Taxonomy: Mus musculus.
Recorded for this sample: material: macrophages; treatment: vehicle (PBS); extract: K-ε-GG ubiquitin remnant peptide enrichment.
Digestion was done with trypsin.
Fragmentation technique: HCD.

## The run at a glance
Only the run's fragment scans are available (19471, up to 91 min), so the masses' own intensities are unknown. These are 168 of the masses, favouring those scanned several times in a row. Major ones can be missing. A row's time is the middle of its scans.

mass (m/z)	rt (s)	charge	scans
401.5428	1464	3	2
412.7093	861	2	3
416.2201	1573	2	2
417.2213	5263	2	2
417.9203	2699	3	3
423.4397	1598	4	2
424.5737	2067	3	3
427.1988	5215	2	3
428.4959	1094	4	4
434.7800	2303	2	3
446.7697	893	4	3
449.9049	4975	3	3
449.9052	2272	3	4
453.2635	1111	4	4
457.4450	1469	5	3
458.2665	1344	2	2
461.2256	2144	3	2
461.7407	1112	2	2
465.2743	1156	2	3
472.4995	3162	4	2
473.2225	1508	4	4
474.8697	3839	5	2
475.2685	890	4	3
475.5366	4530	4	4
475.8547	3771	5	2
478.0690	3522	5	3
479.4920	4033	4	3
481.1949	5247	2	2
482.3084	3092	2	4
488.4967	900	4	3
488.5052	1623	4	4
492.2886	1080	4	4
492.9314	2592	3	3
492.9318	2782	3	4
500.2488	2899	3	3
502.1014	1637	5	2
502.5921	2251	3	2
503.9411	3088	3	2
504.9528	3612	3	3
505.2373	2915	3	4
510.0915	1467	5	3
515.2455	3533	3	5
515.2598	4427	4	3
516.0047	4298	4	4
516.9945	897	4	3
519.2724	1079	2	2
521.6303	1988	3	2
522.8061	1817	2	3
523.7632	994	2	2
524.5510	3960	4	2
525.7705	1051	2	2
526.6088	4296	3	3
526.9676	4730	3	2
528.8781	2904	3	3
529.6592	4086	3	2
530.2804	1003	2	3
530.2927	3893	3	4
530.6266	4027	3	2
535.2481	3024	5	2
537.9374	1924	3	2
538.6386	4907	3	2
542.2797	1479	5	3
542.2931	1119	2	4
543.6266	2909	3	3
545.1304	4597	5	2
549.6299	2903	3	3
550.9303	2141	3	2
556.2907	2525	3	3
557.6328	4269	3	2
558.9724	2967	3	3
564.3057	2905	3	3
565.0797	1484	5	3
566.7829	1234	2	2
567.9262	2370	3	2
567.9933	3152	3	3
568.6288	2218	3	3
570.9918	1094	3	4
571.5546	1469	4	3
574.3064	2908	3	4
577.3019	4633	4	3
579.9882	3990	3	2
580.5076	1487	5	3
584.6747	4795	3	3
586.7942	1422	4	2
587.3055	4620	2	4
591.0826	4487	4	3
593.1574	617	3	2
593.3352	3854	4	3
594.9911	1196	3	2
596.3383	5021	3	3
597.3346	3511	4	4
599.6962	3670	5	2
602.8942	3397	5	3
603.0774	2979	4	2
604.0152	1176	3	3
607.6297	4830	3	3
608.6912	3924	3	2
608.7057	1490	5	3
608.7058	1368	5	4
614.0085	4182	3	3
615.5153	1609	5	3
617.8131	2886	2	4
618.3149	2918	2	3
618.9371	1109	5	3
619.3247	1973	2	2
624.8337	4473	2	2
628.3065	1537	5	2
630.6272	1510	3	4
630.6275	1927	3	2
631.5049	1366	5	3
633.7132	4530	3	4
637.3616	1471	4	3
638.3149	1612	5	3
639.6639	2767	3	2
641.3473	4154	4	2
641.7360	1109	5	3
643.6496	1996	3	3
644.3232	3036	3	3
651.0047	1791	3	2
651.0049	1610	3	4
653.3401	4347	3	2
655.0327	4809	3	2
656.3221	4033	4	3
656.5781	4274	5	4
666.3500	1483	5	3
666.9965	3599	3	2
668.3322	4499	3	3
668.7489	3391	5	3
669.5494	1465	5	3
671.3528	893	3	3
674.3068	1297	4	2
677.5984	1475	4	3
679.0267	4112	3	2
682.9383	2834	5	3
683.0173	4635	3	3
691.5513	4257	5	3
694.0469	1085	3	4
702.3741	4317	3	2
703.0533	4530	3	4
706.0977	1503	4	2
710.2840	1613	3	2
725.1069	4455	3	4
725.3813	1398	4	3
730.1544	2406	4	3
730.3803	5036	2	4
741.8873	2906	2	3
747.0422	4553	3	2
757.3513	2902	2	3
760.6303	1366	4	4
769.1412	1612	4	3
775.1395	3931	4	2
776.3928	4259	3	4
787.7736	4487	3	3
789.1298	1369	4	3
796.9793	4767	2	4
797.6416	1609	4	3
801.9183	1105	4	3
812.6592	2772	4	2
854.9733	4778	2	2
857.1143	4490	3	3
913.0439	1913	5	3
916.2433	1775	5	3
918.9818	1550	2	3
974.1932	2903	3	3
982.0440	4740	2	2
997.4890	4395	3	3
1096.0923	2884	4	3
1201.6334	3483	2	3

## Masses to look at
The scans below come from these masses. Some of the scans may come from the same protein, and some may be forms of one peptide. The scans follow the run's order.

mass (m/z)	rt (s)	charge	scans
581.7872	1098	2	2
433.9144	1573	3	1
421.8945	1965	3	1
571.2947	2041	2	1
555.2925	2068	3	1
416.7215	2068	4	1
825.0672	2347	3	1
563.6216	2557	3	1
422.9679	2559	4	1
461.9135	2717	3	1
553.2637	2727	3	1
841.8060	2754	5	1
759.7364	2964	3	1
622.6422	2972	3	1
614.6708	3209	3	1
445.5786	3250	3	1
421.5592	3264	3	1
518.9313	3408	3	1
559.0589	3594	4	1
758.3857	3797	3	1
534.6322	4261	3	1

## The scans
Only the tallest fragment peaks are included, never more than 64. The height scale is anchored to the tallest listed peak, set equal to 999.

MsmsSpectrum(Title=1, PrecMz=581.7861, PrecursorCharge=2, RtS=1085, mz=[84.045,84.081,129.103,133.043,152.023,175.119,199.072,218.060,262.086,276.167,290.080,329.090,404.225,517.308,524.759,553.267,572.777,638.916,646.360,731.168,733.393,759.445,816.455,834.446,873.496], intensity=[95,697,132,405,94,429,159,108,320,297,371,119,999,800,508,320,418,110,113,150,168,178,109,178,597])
Best match: C(cam)ENK(gg)IQTR
Assignment confidence: 99%
Source protein: Pre-mRNA-processing-splicing factor 8 (Prpf8, Q99PV0)
Fragment matches:
175.119,y1
276.167,y2
404.225,y3
517.308,y4
759.445,y5
873.496,y6
290.080,b2
133.043,a1
262.086,a2
572.777,precursor-H2O++
84.045,Imm-E-H2O

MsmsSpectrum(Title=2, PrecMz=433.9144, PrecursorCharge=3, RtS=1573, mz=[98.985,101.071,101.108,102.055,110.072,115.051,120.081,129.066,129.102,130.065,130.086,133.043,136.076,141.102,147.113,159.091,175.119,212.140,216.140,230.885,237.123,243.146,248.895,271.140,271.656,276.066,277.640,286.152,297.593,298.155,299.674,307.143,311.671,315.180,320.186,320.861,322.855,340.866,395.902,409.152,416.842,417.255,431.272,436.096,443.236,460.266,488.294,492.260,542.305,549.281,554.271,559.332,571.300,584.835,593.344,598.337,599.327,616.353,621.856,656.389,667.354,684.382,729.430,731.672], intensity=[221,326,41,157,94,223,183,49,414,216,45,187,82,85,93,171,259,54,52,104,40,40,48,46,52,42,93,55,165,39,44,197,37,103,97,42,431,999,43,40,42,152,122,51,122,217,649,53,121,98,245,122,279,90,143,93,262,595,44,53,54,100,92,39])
Best match: KWQQLQAK(gg)R
Assignment confidence: 99%
Source protein: Pre-mRNA-processing-splicing factor 8 (Prpf8, Q99PV0)
Fragment matches:
175.119,y1
417.255,y2
488.294,y3
616.353,y4
729.430,y5
315.180,b2
443.236,b3
571.300,b4
286.152,b4++
684.382,b5
598.337,y4-H2O
599.327,y4-NH3
298.155,b2-NH3
554.271,b4-NH3
277.640,b4-NH3++
667.354,b5-NH3
101.108,a1
656.389,a5
101.071,Imm-Q
159.091,Imm-W

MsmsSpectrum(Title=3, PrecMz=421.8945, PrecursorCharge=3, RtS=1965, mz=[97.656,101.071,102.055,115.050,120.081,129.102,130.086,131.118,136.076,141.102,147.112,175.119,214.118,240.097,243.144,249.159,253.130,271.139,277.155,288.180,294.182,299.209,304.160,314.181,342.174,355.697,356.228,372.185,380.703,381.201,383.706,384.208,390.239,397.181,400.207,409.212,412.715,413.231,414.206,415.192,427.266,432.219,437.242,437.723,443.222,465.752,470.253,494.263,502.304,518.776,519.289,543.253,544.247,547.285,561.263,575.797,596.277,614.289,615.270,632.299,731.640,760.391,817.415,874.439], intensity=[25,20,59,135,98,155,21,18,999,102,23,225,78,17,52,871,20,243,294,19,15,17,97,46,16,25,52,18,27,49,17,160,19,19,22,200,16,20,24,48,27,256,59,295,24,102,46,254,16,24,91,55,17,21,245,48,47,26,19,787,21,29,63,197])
Best match: LYLK(gg)AEQER
Assignment confidence: 99%
Source protein: Pre-mRNA-processing-splicing factor 8 (Prpf8, Q99PV0)
Fragment matches:
175.119,y1
304.160,y2
432.219,y3
561.263,y4
632.299,y5
874.439,y6
437.723,y6++
494.263,y7++
575.797,y8++
277.155,b2
390.239,b3
414.206,y3-H2O
415.192,y3-NH3
543.253,y4-H2O
614.289,y5-H2O
615.270,y5-NH3
249.159,a2
314.181,internal K(gg)A
356.228,internal LK(gg)
427.266,internal LK(gg)A
443.222,internal K(gg)AE
519.289,internal YLK(gg)
101.071,Imm-Q
102.055,Imm-E
136.076,Imm-Y

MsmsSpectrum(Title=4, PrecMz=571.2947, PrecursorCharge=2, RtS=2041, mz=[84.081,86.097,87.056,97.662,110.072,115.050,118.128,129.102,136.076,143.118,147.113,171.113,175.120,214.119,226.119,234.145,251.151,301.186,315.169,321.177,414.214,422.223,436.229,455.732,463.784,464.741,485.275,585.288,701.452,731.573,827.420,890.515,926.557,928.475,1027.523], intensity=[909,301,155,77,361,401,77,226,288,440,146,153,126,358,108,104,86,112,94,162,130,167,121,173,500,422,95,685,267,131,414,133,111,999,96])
Best match: NVTHSWIER
Assignment confidence: 30%
Source protein: La-related protein 7 (Larp7, Q05CL8), if the peptide is right
Fragment matches:
175.120,y1
827.420,y6
414.214,y6++
928.475,y7
464.741,y7++
1027.523,y8
214.119,b2
315.169,b3
455.732,y7-H2O++
87.056,a1
86.097,Imm-L/I
110.072,Imm-H

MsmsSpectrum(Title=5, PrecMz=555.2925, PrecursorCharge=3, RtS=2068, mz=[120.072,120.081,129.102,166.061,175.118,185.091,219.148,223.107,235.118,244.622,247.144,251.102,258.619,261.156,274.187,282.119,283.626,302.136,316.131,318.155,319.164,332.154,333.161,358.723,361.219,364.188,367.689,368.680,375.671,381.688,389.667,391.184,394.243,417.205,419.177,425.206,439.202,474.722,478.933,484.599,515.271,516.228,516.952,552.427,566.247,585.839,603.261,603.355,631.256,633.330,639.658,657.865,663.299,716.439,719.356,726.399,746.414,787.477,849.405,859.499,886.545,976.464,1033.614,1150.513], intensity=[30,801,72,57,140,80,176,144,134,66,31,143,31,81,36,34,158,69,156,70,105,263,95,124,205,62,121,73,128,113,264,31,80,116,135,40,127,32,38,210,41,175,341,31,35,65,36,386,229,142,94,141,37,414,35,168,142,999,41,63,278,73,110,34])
Best match: DPHSGHFVALK(gg)SVR
Assignment confidence: 99%
Source protein: Cyclin-dependent kinase 4 (Cdk4, P30285)
Fragment matches:
175.118,y1
274.187,y2
361.219,y3
603.355,y4
716.439,y5
358.723,y5++
787.477,y6
394.243,y6++
886.545,y7
1033.614,y8
585.839,y9++
657.865,y11++
726.399,y12++
484.599,y12+++
516.952,y13+++
631.256,b6
316.131,b6++
389.667,b7++
439.202,b8++
474.722,b9++
185.091,a2
603.261,a6
219.148,internal FV-CO
235.118,internal PH
247.144,internal FV
282.119,internal HSG
419.177,internal HSGH
516.228,internal PHSGH
663.299,internal PHSGHF
120.081,Imm-F

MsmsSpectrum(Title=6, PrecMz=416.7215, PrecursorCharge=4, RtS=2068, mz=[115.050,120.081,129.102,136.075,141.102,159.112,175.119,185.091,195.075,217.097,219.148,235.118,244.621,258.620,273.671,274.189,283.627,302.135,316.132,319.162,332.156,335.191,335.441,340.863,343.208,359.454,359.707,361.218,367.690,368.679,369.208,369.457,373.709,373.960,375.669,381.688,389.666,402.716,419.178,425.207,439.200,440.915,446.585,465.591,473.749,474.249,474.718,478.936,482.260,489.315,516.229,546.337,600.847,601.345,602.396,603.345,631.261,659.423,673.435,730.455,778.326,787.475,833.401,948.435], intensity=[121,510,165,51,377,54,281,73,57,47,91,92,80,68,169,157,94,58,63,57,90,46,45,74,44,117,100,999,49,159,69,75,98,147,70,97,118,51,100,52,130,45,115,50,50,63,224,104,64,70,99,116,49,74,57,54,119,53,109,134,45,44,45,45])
Same neutral mass as scan 5, in a different charge state and at about the same time. Shared peaks include scan 5's b6++, b7++, b8++, b9++, y1, y2, y3 and y6.
Best match: DPHSGHFVALK(gg)SVR
Assignment confidence: 99%
Source protein: Cyclin-dependent kinase 4 (Cdk4, P30285)
Fragment matches:
175.119,y1
274.189,y2
361.218,y3
787.475,y6
631.261,b6
316.132,b6++
778.326,b7
389.666,b7++
439.200,b8++
948.435,b9
474.718,b9++
343.208,y3-H2O
195.075,b2-H2O
185.091,a2
235.118,internal PH
419.178,internal HSGH
516.229,internal PHSGH
120.081,Imm-F

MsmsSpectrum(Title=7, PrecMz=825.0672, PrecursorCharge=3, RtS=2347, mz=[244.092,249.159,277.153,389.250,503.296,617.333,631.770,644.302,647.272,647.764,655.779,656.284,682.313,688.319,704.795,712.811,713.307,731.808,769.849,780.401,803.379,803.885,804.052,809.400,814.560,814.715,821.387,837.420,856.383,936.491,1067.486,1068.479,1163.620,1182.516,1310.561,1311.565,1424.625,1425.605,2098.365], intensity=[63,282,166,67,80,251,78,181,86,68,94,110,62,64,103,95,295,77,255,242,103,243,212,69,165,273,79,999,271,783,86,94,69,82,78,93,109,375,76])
Best match: YLTEHPDPNNENIVGYNNK(gg)K
Assignment confidence: 90%
Source protein: Pre-mRNA-processing-splicing factor 8 (Prpf8, Q99PV0)
Fragment matches:
389.250,y2
503.296,y3
617.333,y4
780.401,y5
837.420,y6
936.491,y7
1163.620,y9
809.400,y13++
277.153,b2
644.302,b5
856.383,b7
1067.486,b9
1310.561,b11
655.779,b11++
1424.625,b12
712.811,b12++
647.272,b11-NH3++
249.159,a2
244.092,internal NE
682.313,internal PNNENI
656.284,b11++ 13C
1311.565,b11 13C

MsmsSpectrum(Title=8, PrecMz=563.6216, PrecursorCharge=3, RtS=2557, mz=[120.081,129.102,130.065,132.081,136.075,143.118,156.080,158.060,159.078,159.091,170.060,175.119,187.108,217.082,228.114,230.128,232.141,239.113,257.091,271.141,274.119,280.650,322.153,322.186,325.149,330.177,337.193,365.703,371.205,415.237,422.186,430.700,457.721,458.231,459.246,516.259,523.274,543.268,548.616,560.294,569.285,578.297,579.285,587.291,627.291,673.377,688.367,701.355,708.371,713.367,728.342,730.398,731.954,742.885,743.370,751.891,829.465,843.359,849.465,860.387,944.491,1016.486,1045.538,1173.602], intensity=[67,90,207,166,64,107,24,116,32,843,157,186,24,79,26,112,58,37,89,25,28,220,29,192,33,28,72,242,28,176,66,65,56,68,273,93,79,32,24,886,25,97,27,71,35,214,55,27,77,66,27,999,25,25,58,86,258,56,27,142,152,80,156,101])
Best match: WSK(gg)QTDVGITHFR
Assignment confidence: 99%
Source protein: Pre-mRNA-processing-splicing factor 8 (Prpf8, Q99PV0)
Fragment matches:
175.119,y1
322.186,y2
459.246,y3
230.128,y3++
560.294,y4
280.650,y4++
673.377,y5
337.193,y5++
730.398,y6
365.703,y6++
829.465,y7
415.237,y7++
944.491,y8
1045.538,y9
523.274,y9++
1173.602,y10
708.371,y11++
751.891,y12++
274.119,b2
516.259,b3
860.387,b6
430.700,b6++
1016.486,b8
543.268,y4-NH3
713.367,y6-NH3
578.297,y10-H2O++
742.885,y12-H2O++
743.370,y12-NH3++
627.291,b4-NH3
728.342,b5-NH3
843.359,b6-NH3
422.186,b6-NH3++
217.082,internal TD
239.113,internal TH
330.177,internal SK(gg)
371.205,internal K(gg)Q
120.081,Imm-F
159.091,Imm-W

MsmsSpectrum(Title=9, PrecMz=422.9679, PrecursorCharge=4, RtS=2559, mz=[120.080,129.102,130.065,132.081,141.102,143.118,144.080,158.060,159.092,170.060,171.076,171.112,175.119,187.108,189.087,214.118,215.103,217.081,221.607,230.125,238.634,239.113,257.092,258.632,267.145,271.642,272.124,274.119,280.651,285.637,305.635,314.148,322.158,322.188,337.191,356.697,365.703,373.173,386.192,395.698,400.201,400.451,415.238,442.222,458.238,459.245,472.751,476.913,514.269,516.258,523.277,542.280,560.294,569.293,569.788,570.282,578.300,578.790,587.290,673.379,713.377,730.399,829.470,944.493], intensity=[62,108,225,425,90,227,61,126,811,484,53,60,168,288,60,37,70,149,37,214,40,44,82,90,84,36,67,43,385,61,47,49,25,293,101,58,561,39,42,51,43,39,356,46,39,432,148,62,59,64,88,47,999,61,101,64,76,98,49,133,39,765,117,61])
Same neutral mass as scan 8, in a different charge state and at about the same time. Shared peaks include scan 8's y5, y5++, y6, y6++, y7, y7++, y8 and y9++.
Best match: WSK(gg)QTDVGITHFR
Assignment confidence: 99%
Source protein: Pre-mRNA-processing-splicing factor 8 (Prpf8, Q99PV0)
Fragment matches:
175.119,y1
322.188,y2
459.245,y3
230.125,y3++
560.294,y4
280.651,y4++
673.379,y5
337.191,y5++
730.399,y6
365.703,y6++
829.470,y7
415.238,y7++
944.493,y8
472.751,y8++
523.277,y9++
274.119,b2
516.258,b3
258.632,b3++
442.222,y3-NH3
542.280,y4-H2O
271.642,y4-H2O++
713.377,y6-NH3
356.697,y6-H2O++
514.269,y9-H2O++
578.300,y10-H2O++
578.790,y10-NH3++
314.148,b4-NH3++
143.118,internal GI-CO
171.112,internal GI
187.108,internal DV-CO
189.087,internal TD-CO
215.103,internal DV
217.081,internal TD
239.113,internal TH
272.124,internal DVG
373.173,internal TDVG
458.238,internal SK(gg)Q
120.080,Imm-F
159.092,Imm-W

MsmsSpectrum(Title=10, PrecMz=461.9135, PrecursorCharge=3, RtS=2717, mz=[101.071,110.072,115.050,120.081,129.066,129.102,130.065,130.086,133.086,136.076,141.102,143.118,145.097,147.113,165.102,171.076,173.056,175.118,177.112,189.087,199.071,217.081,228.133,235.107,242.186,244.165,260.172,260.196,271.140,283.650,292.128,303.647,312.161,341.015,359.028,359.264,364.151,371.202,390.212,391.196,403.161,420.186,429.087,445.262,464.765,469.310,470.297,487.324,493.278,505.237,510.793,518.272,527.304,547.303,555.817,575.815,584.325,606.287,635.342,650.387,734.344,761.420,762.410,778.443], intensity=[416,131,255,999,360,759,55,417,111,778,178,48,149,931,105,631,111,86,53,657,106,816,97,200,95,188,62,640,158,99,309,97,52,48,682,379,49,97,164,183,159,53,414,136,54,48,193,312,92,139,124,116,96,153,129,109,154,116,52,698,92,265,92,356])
Best match: TDFK(gg)QYQVLK
Assignment confidence: 99%
Source protein: Pre-mRNA-processing-splicing factor 8 (Prpf8, Q99PV0)
Fragment matches:
147.113,y1
260.196,y2
359.264,y3
487.324,y4
244.165,y4++
650.387,y5
778.443,y6
510.793,y7++
584.325,y8++
217.081,b2
364.151,b3
606.287,b4
303.647,b4++
734.344,b5
129.102,y1-H2O
130.086,y1-NH3
242.186,y2-H2O
469.310,y4-H2O
470.297,y4-NH3
761.420,y6-NH3
575.815,y8-NH3++
199.071,b2-H2O
189.087,a2
228.133,internal QV
292.128,internal QY
371.202,internal K(gg)Q
390.212,internal FK(gg)
391.196,internal YQV
420.186,internal QYQ
505.237,internal DFK(gg)
518.272,internal FK(gg)Q
101.071,Imm-Q
120.081,Imm-F
136.076,Imm-Y

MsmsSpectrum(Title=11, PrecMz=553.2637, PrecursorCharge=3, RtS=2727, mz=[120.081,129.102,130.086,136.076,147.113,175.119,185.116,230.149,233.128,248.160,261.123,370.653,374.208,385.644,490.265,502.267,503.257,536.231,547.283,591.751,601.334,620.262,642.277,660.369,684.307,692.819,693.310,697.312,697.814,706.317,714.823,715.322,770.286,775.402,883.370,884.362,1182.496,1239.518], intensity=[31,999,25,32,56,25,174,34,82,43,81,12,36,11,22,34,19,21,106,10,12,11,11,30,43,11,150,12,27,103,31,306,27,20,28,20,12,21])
Best match: KTEESESYVESEIK
Assignment confidence: 45%
Not ruled out: TKKEWESSC(cam)FVEK (10%)
More than one sequence is compatible with the scan.
Source protein: Sentrin-specific protease 6 (Senp6, Q6P7W0), if the peptide is right
Fragment matches (top candidate):
147.113,y1
714.823,y12++
230.149,b2
1182.496,b10
591.751,b10++
129.102,y1-H2O
130.086,y1-NH3
706.317,y12-NH3++
136.076,Imm-Y

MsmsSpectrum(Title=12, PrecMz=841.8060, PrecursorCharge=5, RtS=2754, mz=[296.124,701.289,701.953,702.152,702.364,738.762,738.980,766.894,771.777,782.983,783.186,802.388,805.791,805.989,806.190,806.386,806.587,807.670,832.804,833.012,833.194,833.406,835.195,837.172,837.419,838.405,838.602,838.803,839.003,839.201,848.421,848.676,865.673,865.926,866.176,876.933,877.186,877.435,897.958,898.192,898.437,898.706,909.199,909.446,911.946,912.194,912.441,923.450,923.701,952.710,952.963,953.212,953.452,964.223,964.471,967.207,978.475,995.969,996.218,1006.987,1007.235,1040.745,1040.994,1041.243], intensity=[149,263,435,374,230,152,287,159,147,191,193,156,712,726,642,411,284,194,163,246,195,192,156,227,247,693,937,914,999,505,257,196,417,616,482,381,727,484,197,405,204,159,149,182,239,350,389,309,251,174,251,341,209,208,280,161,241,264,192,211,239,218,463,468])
Best match: no confident match

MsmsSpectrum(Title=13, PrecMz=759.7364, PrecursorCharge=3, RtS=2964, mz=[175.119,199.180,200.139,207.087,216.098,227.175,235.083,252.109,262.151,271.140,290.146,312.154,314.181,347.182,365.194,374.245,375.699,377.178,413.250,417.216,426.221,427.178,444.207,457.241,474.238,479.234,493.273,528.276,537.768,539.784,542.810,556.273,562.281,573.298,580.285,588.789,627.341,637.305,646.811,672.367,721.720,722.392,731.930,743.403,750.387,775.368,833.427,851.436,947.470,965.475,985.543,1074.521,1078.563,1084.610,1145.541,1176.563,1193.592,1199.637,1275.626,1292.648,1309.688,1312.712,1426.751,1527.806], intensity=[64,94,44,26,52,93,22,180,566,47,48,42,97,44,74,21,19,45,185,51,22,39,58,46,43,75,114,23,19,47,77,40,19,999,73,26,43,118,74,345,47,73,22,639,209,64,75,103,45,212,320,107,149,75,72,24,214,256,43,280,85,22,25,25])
Best match: HNINTGLTNIDVK(gg)AVPVDSR
Assignment confidence: 99%
Source protein: Choline/ethanolamine transporter FLVCR1 (Flvcr1, B2RXV4)
Fragment matches:
175.119,y1
262.151,y2
377.178,y3
573.298,y5
672.367,y6
743.403,y7
985.543,y8
493.273,y8++
1084.610,y9
542.810,y9++
1199.637,y10
1312.712,y11
1426.751,y12
1527.806,y13
252.109,b2
365.194,b3
479.234,b4
580.285,b5
637.305,b6
750.387,b7
375.699,b7++
851.436,b8
426.221,b8++
965.475,b9
1078.563,b10
539.784,b10++
1193.592,b11
1292.648,b12
556.273,y5-NH3
235.083,b2-NH3
347.182,b3-H2O
833.427,b8-H2O
417.216,b8-H2O++
947.470,b9-H2O
474.238,b9-H2O++
1176.563,b11-NH3
588.789,b11-NH3++
1275.626,b12-NH3
722.392,a7
216.098,internal NT
312.154,internal PVD
314.181,internal K(gg)A
413.250,internal VK(gg)A
444.207,internal TNID
457.241,internal DVK(gg)
528.276,internal DVK(gg)A

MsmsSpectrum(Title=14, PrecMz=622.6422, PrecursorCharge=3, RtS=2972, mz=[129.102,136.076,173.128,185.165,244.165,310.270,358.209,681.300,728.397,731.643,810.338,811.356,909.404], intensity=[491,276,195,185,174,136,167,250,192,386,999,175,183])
Best match: DGLK(gg)TLNTVEC(cam)YNPK
Assignment confidence: 90%
Source protein: Kelch-like protein 1 (Klhl1, Q9JI74)
Fragment matches:
244.165,y2
358.209,y3
681.300,y5
810.338,y6
909.404,y7
129.102,y1-H2O
136.076,Imm-Y

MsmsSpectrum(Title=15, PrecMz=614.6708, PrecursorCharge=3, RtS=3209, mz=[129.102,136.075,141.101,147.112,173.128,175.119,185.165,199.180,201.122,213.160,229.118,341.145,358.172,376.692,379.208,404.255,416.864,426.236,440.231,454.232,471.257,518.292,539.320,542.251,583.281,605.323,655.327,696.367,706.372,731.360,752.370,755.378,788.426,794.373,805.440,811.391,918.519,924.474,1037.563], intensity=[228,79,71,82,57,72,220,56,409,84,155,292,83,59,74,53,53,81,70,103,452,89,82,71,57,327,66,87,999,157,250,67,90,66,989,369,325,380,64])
Best match: DLK(gg)PENILVTSNGTVK
Assignment confidence: 99%
Source protein: Cyclin-dependent kinase 4 (Cdk4, P30285)
Fragment matches:
147.112,y1
404.255,y4
518.292,y5
605.323,y6
706.372,y7
805.440,y8
918.519,y9
229.118,b2
471.257,b3
811.391,b6
924.474,b7
1037.563,b8
129.102,y1-H2O
454.232,b3-NH3
794.373,b6-NH3
201.122,a2
185.165,internal LV-CO
213.160,internal LV
341.145,internal PEN
583.281,internal K(gg)PEN

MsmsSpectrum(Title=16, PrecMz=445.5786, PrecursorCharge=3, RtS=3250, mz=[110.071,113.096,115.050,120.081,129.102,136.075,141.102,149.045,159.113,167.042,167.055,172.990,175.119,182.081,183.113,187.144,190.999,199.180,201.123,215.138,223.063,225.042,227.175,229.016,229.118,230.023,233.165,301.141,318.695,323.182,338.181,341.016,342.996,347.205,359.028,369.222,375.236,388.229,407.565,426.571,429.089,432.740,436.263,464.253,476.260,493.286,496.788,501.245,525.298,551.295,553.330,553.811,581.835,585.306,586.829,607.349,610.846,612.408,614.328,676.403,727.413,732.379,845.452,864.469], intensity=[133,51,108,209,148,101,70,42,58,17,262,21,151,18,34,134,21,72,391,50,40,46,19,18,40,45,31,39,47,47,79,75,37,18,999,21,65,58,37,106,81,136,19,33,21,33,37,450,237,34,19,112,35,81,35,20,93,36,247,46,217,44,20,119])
Best match: DLK(gg)HLIYYR
Assignment confidence: 99%
Source protein: Pre-mRNA-processing-splicing factor 8 (Prpf8, Q99PV0)
Fragment matches:
175.119,y1
338.181,y2
501.245,y3
614.328,y4
727.413,y5
864.469,y6
432.740,y6++
553.811,y7++
229.118,b2
201.123,a2
493.286,internal LK(gg)H
110.071,Imm-H
136.075,Imm-Y

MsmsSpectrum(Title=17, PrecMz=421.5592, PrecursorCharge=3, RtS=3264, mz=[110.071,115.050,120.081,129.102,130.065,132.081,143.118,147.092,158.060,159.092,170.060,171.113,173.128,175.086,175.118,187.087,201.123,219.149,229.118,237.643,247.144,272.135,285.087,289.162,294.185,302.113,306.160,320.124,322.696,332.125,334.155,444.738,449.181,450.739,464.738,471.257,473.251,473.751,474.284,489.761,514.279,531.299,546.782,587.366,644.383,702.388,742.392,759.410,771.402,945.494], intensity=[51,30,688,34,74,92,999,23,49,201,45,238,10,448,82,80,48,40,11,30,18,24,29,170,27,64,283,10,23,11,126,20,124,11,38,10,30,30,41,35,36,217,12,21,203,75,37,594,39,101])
Best match: AVFWDIK(gg)NR
Assignment confidence: 99%
Source protein: Pre-mRNA-processing-splicing factor 8 (Prpf8, Q99PV0)
Fragment matches:
175.118,y1
289.162,y2
531.299,y3
644.383,y4
322.696,y4++
759.410,y5
945.494,y6
473.251,y6++
546.782,y7++
171.113,b2
272.135,y2-NH3
464.738,y6-NH3++
143.118,a2
201.123,internal DI-CO
219.149,internal VF-CO
229.118,internal DI
247.144,internal VF
302.113,internal WD
306.160,internal FW-CO
334.155,internal FW
449.181,internal FWD
471.257,internal DIK(gg)
120.081,Imm-F
159.092,Imm-W
473.751,y6++ 13C

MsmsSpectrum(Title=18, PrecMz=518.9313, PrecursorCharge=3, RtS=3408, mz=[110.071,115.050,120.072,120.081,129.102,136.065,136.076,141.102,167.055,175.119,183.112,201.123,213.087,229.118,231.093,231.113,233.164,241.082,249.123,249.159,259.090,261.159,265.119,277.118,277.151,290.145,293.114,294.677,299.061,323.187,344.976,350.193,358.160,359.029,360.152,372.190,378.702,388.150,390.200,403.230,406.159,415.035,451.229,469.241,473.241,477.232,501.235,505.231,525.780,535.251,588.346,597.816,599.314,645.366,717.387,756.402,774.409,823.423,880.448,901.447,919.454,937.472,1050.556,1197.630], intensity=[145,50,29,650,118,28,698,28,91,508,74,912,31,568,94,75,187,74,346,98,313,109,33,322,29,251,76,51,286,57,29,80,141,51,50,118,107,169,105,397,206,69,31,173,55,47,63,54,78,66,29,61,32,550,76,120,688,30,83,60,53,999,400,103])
Best match: VEEFLYEK(gg)LDR
Assignment confidence: 99%
Source protein: Endophilin-B2 (Sh3glb2, Q8R3V5)
Fragment matches:
175.119,y1
290.145,y2
403.230,y3
645.366,y4
323.187,y4++
774.409,y5
937.472,y6
469.241,y6++
1050.556,y7
525.780,y7++
1197.630,y8
599.314,y8++
229.118,b2
358.160,b3
505.231,b4
756.402,y5-H2O
378.702,y5-H2O++
919.454,y6-H2O
201.123,a2
477.232,a4
233.164,internal FL-CO
241.082,internal EE-H2O
249.123,internal EF-CO
259.090,internal EE
261.159,internal FL
265.119,internal YE-CO
277.118,internal EF
293.114,internal YE
372.190,internal EK(gg)
388.150,internal EEF-H2O
390.200,internal EFL
406.159,internal EEF
535.251,internal YEK(gg)
120.081,Imm-F
136.076,Imm-Y

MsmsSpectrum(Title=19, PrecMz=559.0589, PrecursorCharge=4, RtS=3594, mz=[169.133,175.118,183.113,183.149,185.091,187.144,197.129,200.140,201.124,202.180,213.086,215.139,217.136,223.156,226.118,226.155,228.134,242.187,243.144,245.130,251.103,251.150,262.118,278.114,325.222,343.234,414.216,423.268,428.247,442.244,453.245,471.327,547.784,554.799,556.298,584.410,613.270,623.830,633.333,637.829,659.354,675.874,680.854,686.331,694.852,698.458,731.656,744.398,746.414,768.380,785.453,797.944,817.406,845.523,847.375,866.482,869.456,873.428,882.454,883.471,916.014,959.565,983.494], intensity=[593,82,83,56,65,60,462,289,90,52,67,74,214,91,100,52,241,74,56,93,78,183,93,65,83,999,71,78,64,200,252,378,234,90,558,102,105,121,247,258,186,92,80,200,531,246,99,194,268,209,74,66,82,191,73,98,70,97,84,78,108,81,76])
Best match: KNLNYLHLDYNFNLKPVK
Assignment confidence: 99%
Source protein: Pre-mRNA-processing-splicing factor 8 (Prpf8, Q99PV0)
Fragment matches:
343.234,y3
471.327,y4
584.410,y5
698.458,y6
845.523,y7
423.268,y7++
959.565,y8
675.874,y11++
744.398,y12++
243.144,b2
633.333,b5
746.414,b6
883.471,b7
442.244,b7++
556.298,b9++
637.829,b10++
694.852,b11++
768.380,b12++
325.222,y3-H2O
226.118,b2-NH3
453.245,b4-NH3
547.784,b9-NH3++
686.331,b11-NH3++
873.428,b14-NH3++
554.799,precursor-NH3++++
169.133,internal PV-CO
197.129,internal PV
200.140,internal NL-CO
223.156,internal LH-CO
226.155,internal KP
228.134,internal NL
242.187,internal LK
251.150,internal LH
262.118,internal NF
278.114,internal NY
414.216,internal YLH

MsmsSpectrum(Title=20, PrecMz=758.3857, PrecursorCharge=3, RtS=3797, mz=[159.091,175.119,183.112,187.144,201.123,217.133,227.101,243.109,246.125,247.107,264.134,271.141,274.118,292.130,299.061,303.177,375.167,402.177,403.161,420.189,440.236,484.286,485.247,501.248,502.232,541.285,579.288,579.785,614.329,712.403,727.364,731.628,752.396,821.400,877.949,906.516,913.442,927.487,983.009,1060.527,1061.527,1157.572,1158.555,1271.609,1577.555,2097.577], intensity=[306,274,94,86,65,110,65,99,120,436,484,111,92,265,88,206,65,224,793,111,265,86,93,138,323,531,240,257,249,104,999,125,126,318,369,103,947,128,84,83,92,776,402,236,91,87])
Best match: QYQVLK(gg)QNPFWWTHQR
Assignment confidence: 99%
Source protein: Pre-mRNA-processing-splicing factor 8 (Prpf8, Q99PV0)
Fragment matches:
175.119,y1
303.177,y2
440.236,y3
541.285,y4
727.364,y5
913.442,y6
1060.527,y7
1157.572,y8
579.288,y8++
1271.609,y9
821.400,y11++
877.949,y12++
927.487,y13++
292.130,b2
420.189,b3
983.009,y14-NH3++
274.118,b2-H2O
402.177,b3-H2O
403.161,b3-NH3
501.248,b4-H2O
502.232,b4-NH3
614.329,b5-H2O
264.134,a2
243.109,internal QN
484.286,internal LK(gg)Q
485.247,internal K(gg)QN
159.091,Imm-W
579.785,y8++ 13C
1061.527,y7 13C

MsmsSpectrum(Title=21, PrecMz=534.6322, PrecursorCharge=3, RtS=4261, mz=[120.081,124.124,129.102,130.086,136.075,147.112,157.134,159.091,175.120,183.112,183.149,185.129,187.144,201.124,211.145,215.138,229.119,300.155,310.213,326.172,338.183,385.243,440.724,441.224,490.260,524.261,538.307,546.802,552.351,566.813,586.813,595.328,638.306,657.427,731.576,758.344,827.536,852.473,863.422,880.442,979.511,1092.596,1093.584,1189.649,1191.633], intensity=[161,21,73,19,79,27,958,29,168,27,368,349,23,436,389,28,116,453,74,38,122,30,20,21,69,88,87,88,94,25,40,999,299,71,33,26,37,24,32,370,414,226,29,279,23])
Best match: ALDIPLVK(gg)NWYR
Assignment confidence: 99%
Source protein: Pre-mRNA-processing-splicing factor 8 (Prpf8, Q99PV0)
Fragment matches:
175.120,y1
338.183,y2
524.261,y3
638.306,y4
880.442,y5
440.724,y5++
979.511,y6
490.260,y6++
1092.596,y7
546.802,y7++
1189.649,y8
595.328,y8++
185.129,b2
300.155,b3
863.422,y5-NH3
586.813,y8-NH3++
157.134,a2
183.149,internal IP-CO
201.124,internal LD-CO
211.145,internal IP
229.119,internal LD
310.213,internal PLV
326.172,internal DIP
552.351,internal PLVK(gg)
852.473,internal PLVK(gg)NW
136.075,Imm-Y
159.091,Imm-W
441.224,y5++ 13C

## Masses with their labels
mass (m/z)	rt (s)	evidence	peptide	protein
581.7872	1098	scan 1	C(cam)ENK(gg)IQTR	Prpf8
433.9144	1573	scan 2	KWQQLQAK(gg)R	Prpf8
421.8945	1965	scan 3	LYLK(gg)AEQER	Prpf8
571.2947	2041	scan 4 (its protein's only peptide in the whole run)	NVTHSWIER (only a guess)	Larp7, if the peptide is right (rests on one peptide)
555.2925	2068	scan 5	DPHSGHFVALK(gg)SVR	Cdk4
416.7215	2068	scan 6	DPHSGHFVALK(gg)SVR	Cdk4
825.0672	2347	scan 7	YLTEHPDPNNENIVGYNNK(gg)K	Prpf8
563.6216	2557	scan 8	WSK(gg)QTDVGITHFR	Prpf8
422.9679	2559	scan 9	WSK(gg)QTDVGITHFR	Prpf8
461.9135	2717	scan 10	TDFK(gg)QYQVLK	Prpf8
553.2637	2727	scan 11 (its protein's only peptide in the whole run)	KTEESESYVESEIK (only a guess)	Senp6, if the peptide is right (rests on one peptide)
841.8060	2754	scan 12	unlabelled	-
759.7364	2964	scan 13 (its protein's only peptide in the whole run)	HNINTGLTNIDVK(gg)AVPVDSR	Flvcr1 (rests on one peptide)
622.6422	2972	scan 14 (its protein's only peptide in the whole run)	DGLK(gg)TLNTVEC(cam)YNPK	Klhl1 (rests on one peptide)
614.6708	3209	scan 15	DLK(gg)PENILVTSNGTVK	Cdk4
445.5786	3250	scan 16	DLK(gg)HLIYYR	Prpf8
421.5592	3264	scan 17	AVFWDIK(gg)NR	Prpf8
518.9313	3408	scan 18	VEEFLYEK(gg)LDR	Sh3glb2
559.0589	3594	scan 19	KNLNYLHLDYNFNLKPVK	Prpf8
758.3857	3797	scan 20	QYQVLK(gg)QNPFWWTHQR	Prpf8
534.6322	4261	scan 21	ALDIPLVK(gg)NWYR	Prpf8

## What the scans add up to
- Scans 1, 2, 3, 7, 8, 9, 10, 16, 17, 19, 20 and 21: 11 peptides of Pre-mRNA-processing-splicing factor 8 (Prpf8, Q99PV0). These scans cover residues 36-44, 421-432, 511-528, 607-615, 782-790, 1113-1132, 1152-1160, 1291-1298, 1342-1354 and 1440-1459 of its 2335 residues.
- Scans 5, 6 and 15: 2 peptides of Cyclin-dependent kinase 4 (Cdk4, P30285). These scans cover residues 25-38 and 140-155 of its 303 residues.